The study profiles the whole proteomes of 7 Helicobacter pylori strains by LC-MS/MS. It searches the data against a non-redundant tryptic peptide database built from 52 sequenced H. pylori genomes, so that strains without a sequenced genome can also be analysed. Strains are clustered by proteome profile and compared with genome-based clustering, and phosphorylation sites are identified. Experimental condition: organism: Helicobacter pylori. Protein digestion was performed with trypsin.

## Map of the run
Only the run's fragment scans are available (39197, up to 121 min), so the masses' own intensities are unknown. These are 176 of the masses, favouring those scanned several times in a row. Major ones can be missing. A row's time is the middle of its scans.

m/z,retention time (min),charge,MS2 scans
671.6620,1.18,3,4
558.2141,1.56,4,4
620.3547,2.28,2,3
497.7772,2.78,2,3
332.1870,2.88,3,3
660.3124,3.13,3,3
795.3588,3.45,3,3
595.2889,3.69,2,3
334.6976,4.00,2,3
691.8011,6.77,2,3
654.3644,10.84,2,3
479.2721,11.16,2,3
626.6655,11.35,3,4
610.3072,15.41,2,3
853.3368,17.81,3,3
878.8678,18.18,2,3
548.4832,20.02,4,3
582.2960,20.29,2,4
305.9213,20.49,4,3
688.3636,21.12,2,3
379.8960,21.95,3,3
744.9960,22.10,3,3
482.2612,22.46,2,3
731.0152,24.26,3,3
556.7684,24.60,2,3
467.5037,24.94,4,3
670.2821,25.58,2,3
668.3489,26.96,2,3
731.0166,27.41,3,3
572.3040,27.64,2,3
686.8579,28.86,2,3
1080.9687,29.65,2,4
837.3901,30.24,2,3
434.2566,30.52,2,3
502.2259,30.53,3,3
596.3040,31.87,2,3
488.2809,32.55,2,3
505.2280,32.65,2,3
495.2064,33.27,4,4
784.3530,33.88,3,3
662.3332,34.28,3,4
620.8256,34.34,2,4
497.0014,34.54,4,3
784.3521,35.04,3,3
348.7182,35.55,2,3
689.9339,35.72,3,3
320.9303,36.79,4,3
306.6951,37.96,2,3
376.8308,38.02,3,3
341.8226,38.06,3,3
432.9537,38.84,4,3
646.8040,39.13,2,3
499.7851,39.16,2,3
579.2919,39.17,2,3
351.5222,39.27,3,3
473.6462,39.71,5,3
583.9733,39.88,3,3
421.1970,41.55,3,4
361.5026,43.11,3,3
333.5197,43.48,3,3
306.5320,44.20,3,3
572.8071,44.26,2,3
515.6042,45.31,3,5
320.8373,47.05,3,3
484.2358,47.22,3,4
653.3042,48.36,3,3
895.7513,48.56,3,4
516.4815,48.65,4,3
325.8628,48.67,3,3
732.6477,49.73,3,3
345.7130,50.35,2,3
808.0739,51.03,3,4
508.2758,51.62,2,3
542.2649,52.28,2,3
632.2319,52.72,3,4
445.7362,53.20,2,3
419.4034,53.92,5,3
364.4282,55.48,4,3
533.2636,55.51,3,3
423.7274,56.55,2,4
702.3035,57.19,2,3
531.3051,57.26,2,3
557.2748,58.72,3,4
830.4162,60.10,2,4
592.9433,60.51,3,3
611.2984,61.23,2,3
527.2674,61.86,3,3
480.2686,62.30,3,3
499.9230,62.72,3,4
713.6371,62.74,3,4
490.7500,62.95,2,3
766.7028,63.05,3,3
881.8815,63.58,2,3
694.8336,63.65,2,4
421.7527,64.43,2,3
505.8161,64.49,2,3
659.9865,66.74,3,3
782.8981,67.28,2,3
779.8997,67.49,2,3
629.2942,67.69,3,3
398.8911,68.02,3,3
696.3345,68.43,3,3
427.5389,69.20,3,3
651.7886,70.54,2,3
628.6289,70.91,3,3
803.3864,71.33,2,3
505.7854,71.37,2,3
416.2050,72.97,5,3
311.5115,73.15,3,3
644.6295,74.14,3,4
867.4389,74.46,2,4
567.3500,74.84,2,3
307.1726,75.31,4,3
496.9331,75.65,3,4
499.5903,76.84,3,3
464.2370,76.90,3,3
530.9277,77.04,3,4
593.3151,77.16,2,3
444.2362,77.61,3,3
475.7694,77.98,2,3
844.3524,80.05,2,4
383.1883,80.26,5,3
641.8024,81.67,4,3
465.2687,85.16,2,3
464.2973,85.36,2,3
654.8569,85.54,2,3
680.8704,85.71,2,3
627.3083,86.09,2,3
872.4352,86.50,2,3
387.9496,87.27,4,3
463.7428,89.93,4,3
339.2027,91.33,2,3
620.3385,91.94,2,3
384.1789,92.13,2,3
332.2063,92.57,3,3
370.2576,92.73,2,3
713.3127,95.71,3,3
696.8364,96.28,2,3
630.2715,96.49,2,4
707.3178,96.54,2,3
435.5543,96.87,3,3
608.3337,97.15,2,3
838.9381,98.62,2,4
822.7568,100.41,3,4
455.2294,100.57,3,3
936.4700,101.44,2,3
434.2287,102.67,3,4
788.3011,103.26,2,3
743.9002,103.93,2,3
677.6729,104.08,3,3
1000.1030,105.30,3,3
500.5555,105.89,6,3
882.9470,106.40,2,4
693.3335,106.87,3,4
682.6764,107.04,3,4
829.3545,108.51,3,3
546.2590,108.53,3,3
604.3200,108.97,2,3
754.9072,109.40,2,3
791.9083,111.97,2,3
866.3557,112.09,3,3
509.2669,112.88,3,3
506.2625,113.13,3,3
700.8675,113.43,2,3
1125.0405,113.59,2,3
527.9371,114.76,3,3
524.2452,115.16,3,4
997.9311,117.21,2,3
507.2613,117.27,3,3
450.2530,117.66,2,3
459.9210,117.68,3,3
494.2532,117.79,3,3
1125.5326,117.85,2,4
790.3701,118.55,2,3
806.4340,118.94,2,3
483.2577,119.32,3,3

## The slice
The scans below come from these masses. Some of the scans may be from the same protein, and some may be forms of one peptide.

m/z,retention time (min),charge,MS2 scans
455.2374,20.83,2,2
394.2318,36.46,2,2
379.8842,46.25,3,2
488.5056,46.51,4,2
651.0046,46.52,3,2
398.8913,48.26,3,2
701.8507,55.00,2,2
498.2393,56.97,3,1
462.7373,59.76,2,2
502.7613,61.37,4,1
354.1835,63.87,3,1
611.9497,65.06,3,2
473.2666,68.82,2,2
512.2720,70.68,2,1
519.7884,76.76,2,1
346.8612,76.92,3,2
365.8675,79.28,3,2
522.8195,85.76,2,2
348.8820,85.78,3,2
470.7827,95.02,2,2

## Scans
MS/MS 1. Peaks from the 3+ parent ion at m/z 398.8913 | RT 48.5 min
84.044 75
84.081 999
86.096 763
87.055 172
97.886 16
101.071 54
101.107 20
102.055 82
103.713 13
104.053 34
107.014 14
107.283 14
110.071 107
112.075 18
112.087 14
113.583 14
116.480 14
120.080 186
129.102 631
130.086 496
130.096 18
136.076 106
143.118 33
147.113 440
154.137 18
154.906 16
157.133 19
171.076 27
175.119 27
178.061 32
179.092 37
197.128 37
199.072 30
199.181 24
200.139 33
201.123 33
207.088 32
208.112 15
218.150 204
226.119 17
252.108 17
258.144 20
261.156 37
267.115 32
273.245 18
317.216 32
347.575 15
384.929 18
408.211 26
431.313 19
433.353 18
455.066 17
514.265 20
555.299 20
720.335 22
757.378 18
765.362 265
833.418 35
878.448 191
Ranked matches:
- GH(+57.02)RIEDLVAK 50%
- (+57.02)-GHRIEDLVAK 20%
- other 30%
The doubt is over which residue is modified.
Protein: Citrate synthase (F7218_03340, A0A7K1NZP7), if the peptide is right
Fragment ions, taking the likeliest candidate: y1 (147.11); y2 (218.15); y3 (317.22); b2 (252.11); b3 (408.21); b6 (765.36); b7 (878.45); y1-H2O (129.10); y1-NH3 (130.09); y2-H2O (200.14); y2-NH3 (201.12); internal RIED (514.27); imm E-H2O (84.04); imm K-NH3 (84.08); imm L/I (86.10); imm K (101.11); imm E (102.06); imm H (110.07); imm R-NH3 (112.09)

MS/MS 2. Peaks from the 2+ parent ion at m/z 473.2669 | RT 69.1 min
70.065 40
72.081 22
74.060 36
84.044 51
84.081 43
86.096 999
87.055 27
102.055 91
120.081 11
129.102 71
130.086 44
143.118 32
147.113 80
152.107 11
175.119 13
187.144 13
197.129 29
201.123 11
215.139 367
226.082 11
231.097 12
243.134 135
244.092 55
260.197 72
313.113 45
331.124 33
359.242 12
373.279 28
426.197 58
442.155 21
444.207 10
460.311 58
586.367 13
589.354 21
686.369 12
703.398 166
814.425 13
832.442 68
Ranked matches:
- LENESLLK 99%
Protein: 3,4-dihydroxy-2-butanone 4-phosphate synthase (ribB, Q9L3S1)
Fragment ions: y1 (147.11); y2 (260.20); y3 (373.28); y4 (460.31); y5 (589.35); y6 (703.40); y7 (832.44); b2 (243.13); y1-H2O (129.10); y1-NH3 (130.09); y6-NH3 (686.37); y7-H2O (814.43); a2 (215.14); internal SL (201.12); internal EN-H2O (226.08); internal EN (244.09); internal NES-H2O (313.11); internal NES (331.12); internal NESL (444.21); imm E-H2O (84.04); imm K-NH3 (84.08); imm L/I (86.10); imm N (87.06); imm E (102.06)

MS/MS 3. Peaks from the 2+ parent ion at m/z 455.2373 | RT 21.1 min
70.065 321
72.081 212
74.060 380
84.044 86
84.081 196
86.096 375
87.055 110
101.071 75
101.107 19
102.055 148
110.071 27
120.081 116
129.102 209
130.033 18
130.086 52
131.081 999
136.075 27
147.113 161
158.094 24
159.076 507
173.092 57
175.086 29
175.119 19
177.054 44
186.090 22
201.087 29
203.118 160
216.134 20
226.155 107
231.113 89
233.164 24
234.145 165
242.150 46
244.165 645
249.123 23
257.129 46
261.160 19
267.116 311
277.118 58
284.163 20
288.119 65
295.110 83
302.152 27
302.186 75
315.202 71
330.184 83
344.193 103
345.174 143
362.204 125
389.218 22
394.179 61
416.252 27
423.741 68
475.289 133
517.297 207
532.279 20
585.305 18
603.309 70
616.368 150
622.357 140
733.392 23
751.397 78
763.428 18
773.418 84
Ranked matches:
- SAEFIQSK 99%
Protein: NADH-ubiquinone oxidoreductase subunit E (AA973_05730, A0A024C3Q2)
Fragment ions: y1 (147.11); y2 (234.15); y3 (362.20); y4 (475.29); y5 (622.36); y6 (751.40); b2 (159.08); b3 (288.12); y1-H2O (129.10); y1-NH3 (130.09); y2-H2O (216.13); y3-H2O (344.19); y3-NH3 (345.17); y6-H2O (733.39); a2 (131.08); internal AE-CO (173.09); internal AE (201.09); internal FI-CO (233.16); internal IQ (242.15); internal EF-CO (249.12); internal FI (261.16); internal EF (277.12); internal FIQ (389.22); imm E-H2O (84.04); imm K-NH3 (84.08); imm L/I (86.10); imm Q (101.07); imm K (101.11); imm E (102.06); imm F (120.08)

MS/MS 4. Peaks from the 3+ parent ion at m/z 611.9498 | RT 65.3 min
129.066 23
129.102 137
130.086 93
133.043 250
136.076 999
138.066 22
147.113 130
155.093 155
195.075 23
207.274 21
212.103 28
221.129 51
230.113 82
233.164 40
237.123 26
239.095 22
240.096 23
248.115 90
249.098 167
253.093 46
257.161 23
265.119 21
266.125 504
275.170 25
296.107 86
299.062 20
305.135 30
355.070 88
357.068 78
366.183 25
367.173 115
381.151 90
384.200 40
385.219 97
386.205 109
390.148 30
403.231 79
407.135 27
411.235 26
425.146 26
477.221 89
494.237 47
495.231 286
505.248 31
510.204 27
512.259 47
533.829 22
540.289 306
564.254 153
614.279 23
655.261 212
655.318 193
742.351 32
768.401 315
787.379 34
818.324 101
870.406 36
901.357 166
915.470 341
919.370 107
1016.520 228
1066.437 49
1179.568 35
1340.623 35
Ranked matches:
- HQTQC(+57.02)YTFLDHQQK 99%
Protein: 3,4-dihydroxy-2-butanone 4-phosphate synthase (ribB, Q9L3S1)
Fragment ions: y1 (147.11); y2 (275.17); y3 (403.23); y4 (540.29); y5 (655.32); y6 (768.40); y7 (915.47); y8 (1016.52); y9 (1179.57); b2 (266.13); b3 (367.17); b4 (495.23); b5 (655.26); b6 (818.32); b7 (919.37); b8 (1066.44); y1-H2O (129.10); y1-NH3 (130.09); y2-H2O (257.16); y3-H2O (385.22); y3-NH3 (386.21); b2-NH3 (249.10); b4-H2O (477.22); b7-H2O (901.36); internal QT-H2O (212.10); internal QT (230.11); internal YT-CO (237.12); internal DH (253.09); internal YT (265.12); internal DHQ (381.15); internal C(+57.02)YT-H2O (407.14); internal C(+57.02)YT (425.15); internal LDHQ (494.24); imm C(cam) (133.04); imm Y (136.08)

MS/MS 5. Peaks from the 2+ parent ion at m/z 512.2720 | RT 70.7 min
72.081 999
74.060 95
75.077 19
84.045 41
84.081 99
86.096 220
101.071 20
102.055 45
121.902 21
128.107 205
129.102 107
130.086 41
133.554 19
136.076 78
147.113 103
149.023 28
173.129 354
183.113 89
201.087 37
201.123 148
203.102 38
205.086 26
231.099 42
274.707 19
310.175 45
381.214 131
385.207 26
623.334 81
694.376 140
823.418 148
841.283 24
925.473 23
Ranked matches:
- VTEALEAYK 99%
Protein: 3,4-dihydroxy-2-butanone 4-phosphate synthase (ribB, Q9L3S1)
Fragment ions: y1 (147.11); y2 (310.18); y3 (381.21); y5 (623.33); y6 (694.38); y7 (823.42); b2 (201.12); y1-H2O (129.10); y1-NH3 (130.09); b2-H2O (183.11); a2 (173.13); internal EA (201.09); internal TE-CO (203.10); internal TE (231.10); internal ALEA (385.21); imm V (72.08); imm T (74.06); imm E-H2O (84.05); imm K-NH3 (84.08); imm L/I (86.10); imm E (102.06); imm Y (136.08)

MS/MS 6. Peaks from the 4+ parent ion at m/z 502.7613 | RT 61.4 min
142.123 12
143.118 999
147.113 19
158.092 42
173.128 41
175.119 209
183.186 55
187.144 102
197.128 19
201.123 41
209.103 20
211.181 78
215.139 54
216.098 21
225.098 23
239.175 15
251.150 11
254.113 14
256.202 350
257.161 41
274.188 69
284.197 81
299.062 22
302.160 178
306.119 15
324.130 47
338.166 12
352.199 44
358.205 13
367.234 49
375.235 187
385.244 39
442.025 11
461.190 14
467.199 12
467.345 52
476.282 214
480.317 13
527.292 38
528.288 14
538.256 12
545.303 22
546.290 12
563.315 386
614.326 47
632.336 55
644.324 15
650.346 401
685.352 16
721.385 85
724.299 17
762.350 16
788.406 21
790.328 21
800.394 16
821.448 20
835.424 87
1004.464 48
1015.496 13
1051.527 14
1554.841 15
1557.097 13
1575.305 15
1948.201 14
Ranked matches:
- (+57.02)-ILTLHADHSQNASSTTVR 75%
- other 25%
Protein: Citrate synthase (F7218_03340, A0A7K1NZP7), if the peptide is right
Fragment ions: y1 (175.12); y2 (274.19); y3 (375.24); y4 (476.28); y5 (563.32); y6 (650.35); y7 (721.39); y8 (835.42); b2 (284.20); b3 (385.24); b7 (821.45); b11++ (644.32); y1-NH3 (158.09); y2-NH3 (257.16); y3-NH3 (358.21); y5-H2O (545.30); y5-NH3 (546.29); y6-H2O (632.34); b3-H2O (367.23); b4-H2O (480.32); a1 (143.12); a2 (256.20); internal TV-CO (173.13); internal LT-CO (187.14); internal LT-H2O (197.13); internal TV (201.12); internal HA (209.10); internal LT (215.14); internal SQ (216.10); internal HS (225.10); internal LH (251.15); internal HAD (324.13); internal TLH (352.20); internal HADH (461.19); internal HSQN (467.20)

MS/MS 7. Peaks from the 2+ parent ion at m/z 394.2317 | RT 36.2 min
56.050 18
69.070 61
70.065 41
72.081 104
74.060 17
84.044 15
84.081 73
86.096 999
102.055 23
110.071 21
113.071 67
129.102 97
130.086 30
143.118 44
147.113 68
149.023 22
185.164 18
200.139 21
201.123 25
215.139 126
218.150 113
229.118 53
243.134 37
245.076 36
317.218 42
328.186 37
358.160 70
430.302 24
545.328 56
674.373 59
Ranked matches:
- IEDLVAK 90%
- LEDIVAK 5%
Mass alone cannot separate the I and L versions.
Protein: Citrate synthase (F7218_03340, A0A7K1NZP7)
Fragment ions, taking the likeliest candidate: y1 (147.11); y2 (218.15); y3 (317.22); y4 (430.30); y5 (545.33); y6 (674.37); b2 (243.13); b3 (358.16); y1-H2O (129.10); y1-NH3 (130.09); y2-H2O (200.14); y2-NH3 (201.12); a2 (215.14); internal DL (229.12); internal ED (245.08); internal DLV (328.19); imm V (72.08); imm E-H2O (84.04); imm K-NH3 (84.08); imm L/I (86.10); imm E (102.06)

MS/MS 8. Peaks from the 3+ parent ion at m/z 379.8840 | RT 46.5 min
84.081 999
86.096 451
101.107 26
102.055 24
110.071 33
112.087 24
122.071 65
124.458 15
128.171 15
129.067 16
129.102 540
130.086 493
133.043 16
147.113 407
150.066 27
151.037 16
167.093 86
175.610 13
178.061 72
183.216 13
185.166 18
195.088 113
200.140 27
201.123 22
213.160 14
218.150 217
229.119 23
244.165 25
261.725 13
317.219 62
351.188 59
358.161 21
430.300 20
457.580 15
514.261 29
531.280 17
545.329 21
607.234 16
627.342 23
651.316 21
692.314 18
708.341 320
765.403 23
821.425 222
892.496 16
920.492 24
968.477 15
Compared with scan 7, the neutral mass is about 350.18 Da heavier. The peaks in common include that scan's y1, y2, y3, y4 and y5. Shifted by that mass: that scan's b3 to 708.34 (b6 here).
Ranked matches:
- GHRIEDLVAK 99%
Protein: Citrate synthase (F7218_03340, A0A7K1NZP7)
Fragment ions: y1 (147.11); y2 (218.15); y3 (317.22); y4 (430.30); y5 (545.33); b2 (195.09); b3 (351.19); b6 (708.34); b7 (821.43); b8 (920.49); y1-H2O (129.10); y1-NH3 (130.09); y2-H2O (200.14); y2-NH3 (201.12); a2 (167.09); a8 (892.50); internal LV-CO (185.17); internal LV (213.16); internal DL (229.12); internal IED (358.16); internal RIED (514.26); imm K-NH3 (84.08); imm L/I (86.10); imm K (101.11); imm E (102.06); imm H (110.07); imm R-NH3 (112.09)

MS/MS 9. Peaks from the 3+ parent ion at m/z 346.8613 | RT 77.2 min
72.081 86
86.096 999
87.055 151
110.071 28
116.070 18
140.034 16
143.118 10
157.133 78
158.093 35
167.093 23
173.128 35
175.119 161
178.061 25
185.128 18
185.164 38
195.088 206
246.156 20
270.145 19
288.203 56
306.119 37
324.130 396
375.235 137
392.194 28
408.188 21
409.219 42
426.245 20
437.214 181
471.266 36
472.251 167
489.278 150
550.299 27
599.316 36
Ranked matches:
- GHELLNSLR 99%
Protein: NADH-ubiquinone oxidoreductase subunit E (AA973_05730, A0A024C3Q2)
Fragment ions: y1 (175.12); y2 (288.20); y3 (375.24); y4 (489.28); b2 (195.09); b3 (324.13); b4 (437.21); b5 (550.30); y1-NH3 (158.09); y4-H2O (471.27); y4-NH3 (472.25); b3-H2O (306.12); a2 (167.09); a4 (409.22); imm L/I (86.10); imm N (87.06); imm H (110.07)

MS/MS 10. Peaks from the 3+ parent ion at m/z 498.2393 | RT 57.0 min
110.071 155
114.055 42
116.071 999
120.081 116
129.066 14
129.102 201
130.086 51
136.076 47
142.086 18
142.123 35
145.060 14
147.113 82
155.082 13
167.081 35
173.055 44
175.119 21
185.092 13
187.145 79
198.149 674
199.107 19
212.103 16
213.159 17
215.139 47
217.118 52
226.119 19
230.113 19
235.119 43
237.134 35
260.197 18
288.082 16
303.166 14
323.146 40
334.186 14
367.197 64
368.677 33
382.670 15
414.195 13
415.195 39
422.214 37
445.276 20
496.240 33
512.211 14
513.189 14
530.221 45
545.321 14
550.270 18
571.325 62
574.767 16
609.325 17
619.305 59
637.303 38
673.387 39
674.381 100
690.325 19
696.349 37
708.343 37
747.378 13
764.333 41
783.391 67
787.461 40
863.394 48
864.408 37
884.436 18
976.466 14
Ranked matches:
- NGDKS(+27.99)PHVLGDQTP 60%
- (+27.99)-NGDKSPHVLGDQTP 25%
- other 15%
The doubt is over which residue is modified.
Protein: KH domain-containing protein (EC518_06515, A0A293SL68)
Fragment ions, taking the likeliest candidate: y1 (116.07); y2 (217.12); b4 (415.20); b5 (530.22); b7 (764.33); b7++ (382.67); b8 (863.39); b11++ (574.77); y2-H2O (199.11); b5-H2O (512.21); b5-NH3 (513.19); internal PHV (334.19); internal LGDQ (414.20); imm H (110.07)

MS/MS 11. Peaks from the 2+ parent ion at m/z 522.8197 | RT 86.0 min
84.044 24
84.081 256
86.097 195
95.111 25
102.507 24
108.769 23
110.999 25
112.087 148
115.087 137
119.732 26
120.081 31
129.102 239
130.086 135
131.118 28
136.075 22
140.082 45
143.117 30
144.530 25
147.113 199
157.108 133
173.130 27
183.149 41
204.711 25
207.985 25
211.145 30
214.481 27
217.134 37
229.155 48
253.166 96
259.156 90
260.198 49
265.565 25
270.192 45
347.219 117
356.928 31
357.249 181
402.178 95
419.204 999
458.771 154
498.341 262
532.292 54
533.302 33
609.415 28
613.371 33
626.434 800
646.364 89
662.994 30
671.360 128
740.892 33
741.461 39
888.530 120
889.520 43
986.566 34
Ranked matches:
- RFDLRPLK 99%
Protein: NADH-ubiquinone oxidoreductase subunit E (AA973_05730, A0A024C3Q2)
Fragment ions: y1 (147.11); y2 (260.20); y3 (357.25); y5 (626.43); y6 (741.46); y7 (888.53); b3 (419.20); b4 (532.29); y1-H2O (129.10); y1-NH3 (130.09); b3-NH3 (402.18); b5-NH3 (671.36); internal PL-CO (183.15); internal PL (211.15); internal LR (270.19); imm K-NH3 (84.08); imm L/I (86.10); imm R-NH3 (112.09); imm F (120.08)

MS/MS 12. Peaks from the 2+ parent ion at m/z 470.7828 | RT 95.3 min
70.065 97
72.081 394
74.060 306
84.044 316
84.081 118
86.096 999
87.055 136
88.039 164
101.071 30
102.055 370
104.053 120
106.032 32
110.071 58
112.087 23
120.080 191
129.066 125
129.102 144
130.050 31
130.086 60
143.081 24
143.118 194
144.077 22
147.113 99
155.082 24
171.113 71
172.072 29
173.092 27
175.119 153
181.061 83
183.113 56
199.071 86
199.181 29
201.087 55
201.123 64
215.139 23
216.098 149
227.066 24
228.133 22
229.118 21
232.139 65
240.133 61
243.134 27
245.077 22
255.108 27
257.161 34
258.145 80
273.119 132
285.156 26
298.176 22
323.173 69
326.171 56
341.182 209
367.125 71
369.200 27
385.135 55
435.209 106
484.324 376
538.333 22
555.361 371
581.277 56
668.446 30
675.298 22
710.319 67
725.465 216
Ranked matches:
- TNGLAPLVR 99%
Protein: 3,4-dihydroxy-2-butanone 4-phosphate synthase (ribB, Q9L3S1)
Fragment ions: y1 (175.12); y4 (484.32); y5 (555.36); y6 (668.45); y7 (725.47); b2 (216.10); b3 (273.12); y2-NH3 (257.16); y5-NH3 (538.33); b2-NH3 (199.07); b3-H2O (255.11); a1 (74.06); internal GL-CO (143.12); internal NG-CO (144.08); internal GL (171.11); internal NG (172.07); internal NGL (285.16); imm P (70.07); imm V (72.08); imm L/I (86.10); imm N (87.06); imm R-NH3 (112.09)

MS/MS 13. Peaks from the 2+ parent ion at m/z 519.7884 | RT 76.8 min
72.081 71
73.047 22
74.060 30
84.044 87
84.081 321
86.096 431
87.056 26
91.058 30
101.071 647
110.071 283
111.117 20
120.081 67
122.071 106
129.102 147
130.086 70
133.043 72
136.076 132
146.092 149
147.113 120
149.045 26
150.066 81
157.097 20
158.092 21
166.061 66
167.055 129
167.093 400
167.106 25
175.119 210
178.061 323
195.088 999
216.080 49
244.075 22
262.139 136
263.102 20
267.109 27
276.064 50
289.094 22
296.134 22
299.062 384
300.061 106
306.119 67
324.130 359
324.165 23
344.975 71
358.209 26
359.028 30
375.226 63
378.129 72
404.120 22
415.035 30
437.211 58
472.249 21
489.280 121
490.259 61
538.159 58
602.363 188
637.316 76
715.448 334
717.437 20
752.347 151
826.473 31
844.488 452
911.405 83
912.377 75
The same neutral mass as scan 9, in a different charge state and at about the same time. The peaks in common include that scan's b2, b3, b4, y1 and y4.
Ranked matches:
- GHELLNSLR 99%
Protein: NADH-ubiquinone oxidoreductase subunit E (AA973_05730, A0A024C3Q2)
Fragment ions: y1 (175.12); y4 (489.28); y5 (602.36); y6 (715.45); y7 (844.49); b2 (195.09); b3 (324.13); b4 (437.21); y1-NH3 (158.09); y3-NH3 (358.21); y4-NH3 (472.25); y7-H2O (826.47); b3-H2O (306.12); b6-NH3++ (324.17); a2 (167.09); a3 (296.13); internal HE (267.11); imm E-H2O (84.04); imm L/I (86.10); imm N (87.06); imm H (110.07)

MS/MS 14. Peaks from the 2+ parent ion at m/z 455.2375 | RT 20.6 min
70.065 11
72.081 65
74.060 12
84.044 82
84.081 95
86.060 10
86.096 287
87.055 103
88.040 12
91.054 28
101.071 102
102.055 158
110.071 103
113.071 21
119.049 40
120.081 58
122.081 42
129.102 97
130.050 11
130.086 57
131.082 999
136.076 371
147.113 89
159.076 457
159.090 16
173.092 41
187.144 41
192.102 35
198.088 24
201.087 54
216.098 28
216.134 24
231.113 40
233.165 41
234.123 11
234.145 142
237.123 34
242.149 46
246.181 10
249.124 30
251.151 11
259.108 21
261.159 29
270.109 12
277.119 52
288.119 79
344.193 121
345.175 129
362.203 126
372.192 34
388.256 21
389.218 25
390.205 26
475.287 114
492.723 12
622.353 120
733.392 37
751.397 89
Same precursor as scan 3. The peaks in common include that scan's b2, b3, y1, y2, y3, y4, y5 and y6.
Ranked matches:
- SAEFIQSK 99%
Protein: NADH-ubiquinone oxidoreductase subunit E (AA973_05730, A0A024C3Q2)
Fragment ions: y1 (147.11); y2 (234.15); y3 (362.20); y4 (475.29); y5 (622.35); y6 (751.40); b2 (159.08); b3 (288.12); y1-H2O (129.10); y1-NH3 (130.09); y2-H2O (216.13); y3-H2O (344.19); y3-NH3 (345.18); y6-H2O (733.39); b3-H2O (270.11); a2 (131.08); internal AE-CO (173.09); internal QS-H2O (198.09); internal AE (201.09); internal QS (216.10); internal FI-CO (233.17); internal IQ (242.15); internal EF-CO (249.12); internal EF-H2O (259.11); internal FI (261.16); internal EF (277.12); internal EFI-H2O (372.19); internal FIQ (389.22); internal EFI (390.21); imm E-H2O (84.04); imm K-NH3 (84.08); imm L/I (86.10); imm Q (101.07); imm E (102.06); imm F (120.08)

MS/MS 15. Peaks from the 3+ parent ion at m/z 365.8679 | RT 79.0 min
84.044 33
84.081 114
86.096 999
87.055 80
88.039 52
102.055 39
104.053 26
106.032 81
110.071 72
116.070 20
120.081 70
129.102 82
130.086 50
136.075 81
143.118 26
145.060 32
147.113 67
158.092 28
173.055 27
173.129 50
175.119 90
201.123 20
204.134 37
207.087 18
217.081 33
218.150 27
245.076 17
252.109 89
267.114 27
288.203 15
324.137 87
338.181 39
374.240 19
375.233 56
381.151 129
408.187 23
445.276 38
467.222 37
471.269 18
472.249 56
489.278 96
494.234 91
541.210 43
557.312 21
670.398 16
Compared with scan 13, this peptide measures about 57.02 Da heavier. Shared peaks include scan 13's y1 and y4. Shifted by that mass: scan 13's b2 to 252.11, b3 to 381.15, b4 to 494.23.
Ranked matches:
- (+57.02)-GHELLNSLR 60%
- GH(+57.02)ELLNSLR 15%
- other 25%
The doubt is over which residue is modified.
Protein: NADH-ubiquinone oxidoreductase subunit E (AA973_05730, A0A024C3Q2), if the peptide is right
Fragment ions, taking the likeliest candidate: y1 (175.12); y2 (288.20); y3 (375.23); y4 (489.28); b2 (252.11); b3 (381.15); b4 (494.23); y1-NH3 (158.09); y4-H2O (471.27); y4-NH3 (472.25); a1 (87.06); internal SL-CO (173.13); internal SL (201.12); imm E-H2O (84.04); imm L/I (86.10); imm E (102.06); imm H (110.07)

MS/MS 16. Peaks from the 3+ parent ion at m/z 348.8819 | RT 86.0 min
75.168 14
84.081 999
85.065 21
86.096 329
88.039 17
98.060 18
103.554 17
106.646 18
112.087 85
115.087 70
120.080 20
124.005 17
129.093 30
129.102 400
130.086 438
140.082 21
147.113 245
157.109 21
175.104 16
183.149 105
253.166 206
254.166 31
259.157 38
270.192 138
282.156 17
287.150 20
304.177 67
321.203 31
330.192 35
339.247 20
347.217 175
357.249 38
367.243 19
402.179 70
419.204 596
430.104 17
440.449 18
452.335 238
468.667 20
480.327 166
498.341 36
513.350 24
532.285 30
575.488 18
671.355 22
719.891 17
Same neutral mass as scan 11, at another charge and at about the same time. Recurring here: that scan's b3, b4, y1 and y3.
Ranked matches:
- RFDLRPLK 99%
Protein: NADH-ubiquinone oxidoreductase subunit E (AA973_05730, A0A024C3Q2)
Fragment ions: y1 (147.11); y3 (357.25); y4 (513.35); b2 (304.18); b3 (419.20); b4 (532.29); y1-H2O (129.10); y1-NH3 (130.09); b2-NH3 (287.15); b3-NH3 (402.18); b5-NH3 (671.36); internal LRP (367.24); internal LRPL (480.33); imm K-NH3 (84.08); imm L/I (86.10); imm D (88.04); imm R-NH3 (112.09); imm F (120.08)

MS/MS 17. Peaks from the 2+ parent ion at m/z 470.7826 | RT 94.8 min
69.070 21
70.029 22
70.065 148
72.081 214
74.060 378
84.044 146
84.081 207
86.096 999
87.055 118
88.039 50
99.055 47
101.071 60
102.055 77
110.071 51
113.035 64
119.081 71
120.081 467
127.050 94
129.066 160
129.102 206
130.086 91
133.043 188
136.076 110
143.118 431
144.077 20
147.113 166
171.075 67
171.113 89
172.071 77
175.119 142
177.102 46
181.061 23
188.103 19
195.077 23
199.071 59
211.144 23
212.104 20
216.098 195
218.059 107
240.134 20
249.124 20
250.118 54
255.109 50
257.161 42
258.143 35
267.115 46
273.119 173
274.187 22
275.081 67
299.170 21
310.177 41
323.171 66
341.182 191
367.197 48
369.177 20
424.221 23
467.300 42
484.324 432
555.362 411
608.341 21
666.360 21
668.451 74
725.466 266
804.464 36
Same precursor as scan 12. Recurring here: scan 12's b2, b3, y1, y4, y5, y6 and y7.
Ranked matches:
- TNGLAPLVR 99%
Protein: 3,4-dihydroxy-2-butanone 4-phosphate synthase (ribB, Q9L3S1)
Fragment ions: y1 (175.12); y2 (274.19); y4 (484.32); y5 (555.36); y6 (668.45); y7 (725.47); b2 (216.10); b3 (273.12); y2-NH3 (257.16); y4-NH3 (467.30); b2-NH3 (199.07); b3-H2O (255.11); b4-NH3 (369.18); a1 (74.06); a2 (188.10); internal GL-CO (143.12); internal NG-CO (144.08); internal GL (171.11); internal NG (172.07); internal PL (211.14); imm P (70.07); imm V (72.08); imm L/I (86.10); imm N (87.06)

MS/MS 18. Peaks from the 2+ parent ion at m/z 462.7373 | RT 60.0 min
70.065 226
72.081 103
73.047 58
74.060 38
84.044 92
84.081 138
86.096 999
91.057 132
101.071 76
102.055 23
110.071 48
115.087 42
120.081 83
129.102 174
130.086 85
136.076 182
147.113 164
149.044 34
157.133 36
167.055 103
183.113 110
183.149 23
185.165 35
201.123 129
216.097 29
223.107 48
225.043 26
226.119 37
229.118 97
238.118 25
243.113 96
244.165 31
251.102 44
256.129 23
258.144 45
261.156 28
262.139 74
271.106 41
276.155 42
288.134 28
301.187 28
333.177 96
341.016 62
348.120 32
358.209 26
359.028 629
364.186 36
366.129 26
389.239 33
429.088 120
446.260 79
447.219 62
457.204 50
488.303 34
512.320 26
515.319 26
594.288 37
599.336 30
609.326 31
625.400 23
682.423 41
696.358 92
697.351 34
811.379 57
Ranked matches:
- LDSYLADK 99%
Protein: Peptidase (AA977_02435, A0A1A9HDN1)
Fragment ions: y1 (147.11); y2 (262.14); y3 (333.18); y4 (446.26); y5 (609.33); y6 (696.36); y7 (811.38); b2 (229.12); y1-H2O (129.10); y1-NH3 (130.09); a2 (201.12); internal DSY-H2O (348.12); internal SYL (364.19); internal DSY (366.13); imm K-NH3 (84.08); imm L/I (86.10); imm Y (136.08)

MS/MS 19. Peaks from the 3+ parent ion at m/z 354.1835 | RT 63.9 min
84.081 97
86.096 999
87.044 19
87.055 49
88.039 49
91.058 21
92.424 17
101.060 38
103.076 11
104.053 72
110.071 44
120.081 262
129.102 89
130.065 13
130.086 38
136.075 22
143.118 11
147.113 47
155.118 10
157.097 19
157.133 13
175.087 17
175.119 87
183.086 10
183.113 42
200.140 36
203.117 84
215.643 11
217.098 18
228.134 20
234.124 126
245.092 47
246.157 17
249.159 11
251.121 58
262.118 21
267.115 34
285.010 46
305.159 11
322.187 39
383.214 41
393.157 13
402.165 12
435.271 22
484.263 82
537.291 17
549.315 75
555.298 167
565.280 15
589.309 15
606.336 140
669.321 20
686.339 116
Ranked matches:
- INFMATHAR 99%
Protein: 3,4-dihydroxy-2-butanone 4-phosphate synthase (ribB, Q9L3S1)
Fragment ions: y1 (175.12); y2 (246.16); y3 (383.21); y4 (484.26); y5 (555.30); y6 (686.34); b2 (228.13); y4-NH3++ (234.12); y5-H2O (537.29); y6-NH3 (669.32); a2 (200.14); internal NF (262.12); internal NFM (393.16); imm L/I (86.10); imm N (87.06); imm M (104.05); imm H (110.07); imm F (120.08)

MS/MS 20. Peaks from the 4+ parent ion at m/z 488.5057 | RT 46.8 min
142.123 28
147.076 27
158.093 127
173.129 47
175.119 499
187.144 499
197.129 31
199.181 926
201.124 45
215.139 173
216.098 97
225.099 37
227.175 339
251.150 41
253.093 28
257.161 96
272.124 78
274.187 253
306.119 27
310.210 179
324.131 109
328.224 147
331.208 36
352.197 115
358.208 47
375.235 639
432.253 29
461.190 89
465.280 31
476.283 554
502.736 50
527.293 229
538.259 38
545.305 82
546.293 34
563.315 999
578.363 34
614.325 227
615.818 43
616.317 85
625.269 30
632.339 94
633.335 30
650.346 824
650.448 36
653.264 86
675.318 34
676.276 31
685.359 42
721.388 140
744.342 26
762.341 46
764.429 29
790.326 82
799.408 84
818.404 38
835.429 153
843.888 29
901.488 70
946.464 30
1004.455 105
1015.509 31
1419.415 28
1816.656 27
Ranked matches:
- ILTLHADHSQNASSTTVR 99%
Protein: Citrate synthase (F7218_03340, A0A7K1NZP7)
Fragment ions: y1 (175.12); y2 (274.19); y3 (375.24); y4 (476.28); y5 (563.32); y6 (650.35); y7 (721.39); y8 (835.43); b2 (227.18); b3 (328.22); b5 (578.36); b7 (764.43); b8 (901.49); b11++ (615.82); y1-NH3 (158.09); y2-NH3 (257.16); y3-NH3 (358.21); y5-H2O (545.31); y5-NH3 (546.29); y6-H2O (632.34); y8-NH3 (818.40); y9-NH3 (946.46); b3-H2O (310.21); a2 (199.18); internal TV-CO (173.13); internal LT-CO (187.14); internal LT-H2O (197.13); internal TV (201.12); internal LT (215.14); internal SQ (216.10); internal HS (225.10); internal LH (251.15); internal DH (253.09); internal HAD (324.13); internal TLH (352.20); internal HADH (461.19); internal LTLH (465.28)

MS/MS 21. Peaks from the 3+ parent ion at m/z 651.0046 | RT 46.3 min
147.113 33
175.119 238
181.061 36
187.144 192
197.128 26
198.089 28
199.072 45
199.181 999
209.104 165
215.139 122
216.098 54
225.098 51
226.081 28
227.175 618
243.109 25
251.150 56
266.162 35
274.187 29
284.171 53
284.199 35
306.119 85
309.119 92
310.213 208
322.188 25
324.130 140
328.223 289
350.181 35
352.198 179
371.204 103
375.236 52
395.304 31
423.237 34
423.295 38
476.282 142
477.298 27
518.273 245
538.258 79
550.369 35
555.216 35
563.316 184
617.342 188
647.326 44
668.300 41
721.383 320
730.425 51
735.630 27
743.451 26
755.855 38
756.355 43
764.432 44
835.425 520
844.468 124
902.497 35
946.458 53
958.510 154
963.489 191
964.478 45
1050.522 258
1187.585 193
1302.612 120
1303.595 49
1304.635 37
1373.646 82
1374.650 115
Same neutral mass as scan 20, in a different charge state. The peaks in common include that scan's b7, y1, y2, y3, y4, y5, y7 and y8.
Ranked matches:
- ILTLHADHSQNASSTTVR 99%
Protein: Citrate synthase (F7218_03340, A0A7K1NZP7)
Fragment ions: y1 (175.12); y2 (274.19); y3 (375.24); y4 (476.28); y5 (563.32); y7 (721.38); y8 (835.43); y9 (963.49); y10 (1050.52); y11 (1187.59); y12 (1302.61); y13 (1373.65); y14++ (755.86); b2 (227.18); b3 (328.22); b7 (764.43); y9-NH3 (946.46); b3-H2O (310.21); b4-H2O (423.30); a2 (199.18); internal LT-CO (187.14); internal LT-H2O (197.13); internal SQ-H2O (198.09); internal HA (209.10); internal LT (215.14); internal SQ (216.10); internal HS (225.10); internal QN (243.11); internal LH (251.15); internal LHA (322.19); internal HAD (324.13); internal TLH (352.20); internal TLHA (423.24); y14++ M+1 (756.36); y13 M+1 (1374.65)
Likely also present: ESQNNLVFSHK [z=2] - y1 (147.11); y2 (284.17); y3 (371.20); y4 (518.27); y5 (617.34); y6 (730.43); y7 (844.47); y8 (958.51)

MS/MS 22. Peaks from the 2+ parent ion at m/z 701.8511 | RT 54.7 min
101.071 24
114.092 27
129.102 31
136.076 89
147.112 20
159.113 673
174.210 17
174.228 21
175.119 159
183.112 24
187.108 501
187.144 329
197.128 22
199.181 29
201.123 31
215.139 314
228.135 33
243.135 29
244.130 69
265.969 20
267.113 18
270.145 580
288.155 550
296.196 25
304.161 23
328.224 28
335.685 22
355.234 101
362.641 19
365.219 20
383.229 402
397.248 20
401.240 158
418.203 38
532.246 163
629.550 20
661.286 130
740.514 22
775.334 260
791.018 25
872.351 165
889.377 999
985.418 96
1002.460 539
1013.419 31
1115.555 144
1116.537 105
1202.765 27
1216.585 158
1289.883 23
Ranked matches:
- SVTLINNENNER 99%
Protein: Citrate synthase (F7218_03340, A0A7K1NZP7)
Fragment ions: y1 (175.12); y2 (304.16); y3 (418.20); y4 (532.25); y5 (661.29); y6 (775.33); y7 (889.38); y8 (1002.46); y9 (1115.56); y10 (1216.59); b2 (187.11); b3 (288.16); b4 (401.24); y7-NH3 (872.35); b3-H2O (270.15); b4-H2O (383.23); a2 (159.11); internal VT-H2O (183.11); internal TL-CO (187.14); internal TL-H2O (197.13); internal VT (201.12); internal TL (215.14); internal IN (228.14); internal TLI (328.22)

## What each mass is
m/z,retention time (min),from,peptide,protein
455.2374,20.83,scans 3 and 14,SAEFIQSK,NADH-ubiquinone oxidoreductase subunit E (A0A024C3Q2)
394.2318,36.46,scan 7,IEDLVAK,Citrate synthase (A0A7K1NZP7)
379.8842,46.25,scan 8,GHRIEDLVAK,Citrate synthase (A0A7K1NZP7)
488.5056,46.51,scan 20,ILTLHADHSQNASSTTVR,Citrate synthase (A0A7K1NZP7)
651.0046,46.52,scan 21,ILTLHADHSQNASSTTVR,Citrate synthase (A0A7K1NZP7)
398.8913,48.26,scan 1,GH(+57.02)RIEDLVAK (only a guess),"Citrate synthase (A0A7K1NZP7), if the peptide is right"
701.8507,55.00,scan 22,SVTLINNENNER,Citrate synthase (A0A7K1NZP7)
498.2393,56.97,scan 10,NGDKS(+27.99)PHVLGDQTP (site uncertain),KH domain-containing protein (A0A293SL68)
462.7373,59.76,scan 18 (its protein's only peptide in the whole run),LDSYLADK,Peptidase (A0A1A9HDN1) (rests on one peptide)
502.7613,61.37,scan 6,(+57.02)-ILTLHADHSQNASSTTVR (uncertain),"Citrate synthase (A0A7K1NZP7), if the peptide is right"
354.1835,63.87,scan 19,INFMATHAR,ribB
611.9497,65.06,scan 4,HQTQC(+57.02)YTFLDHQQK,ribB
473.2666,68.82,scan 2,LENESLLK,ribB
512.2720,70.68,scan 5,VTEALEAYK,ribB
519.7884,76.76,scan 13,GHELLNSLR,NADH-ubiquinone oxidoreductase subunit E (A0A024C3Q2)
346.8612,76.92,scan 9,GHELLNSLR,NADH-ubiquinone oxidoreductase subunit E (A0A024C3Q2)
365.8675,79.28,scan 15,(+57.02)-GHELLNSLR (uncertain),"NADH-ubiquinone oxidoreductase subunit E (A0A024C3Q2), if the peptide is right"
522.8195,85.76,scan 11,RFDLRPLK,NADH-ubiquinone oxidoreductase subunit E (A0A024C3Q2)
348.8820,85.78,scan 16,RFDLRPLK,NADH-ubiquinone oxidoreductase subunit E (A0A024C3Q2)
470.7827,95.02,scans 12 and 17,TNGLAPLVR,ribB

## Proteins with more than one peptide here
- Scans 2, 4, 5, 12, 17 and 19: 5 peptides of 3,4-dihydroxy-2-butanone 4-phosphate synthase (ribB, Q9L3S1). These scans cover residues 6-14, 45-53, 201-208, 220-233 and 245-253 of its 344 residues.
- Scans 3, 9, 11, 13, 14 and 16: 3 peptides of NADH-ubiquinone oxidoreductase subunit E (AA973_05730, A0A024C3Q2). These scans cover residues 3-10 and 46-62 of its 76 residues. Scan 15 may belong here too.
- Scans 7, 8, 20, 21 and 22: 4 peptides of Citrate synthase (F7218_03340, A0A7K1NZP7). These scans cover residues 2-13, 70-79 and 231-248 of its 426 residues. Scans 1 and 6 may belong here too.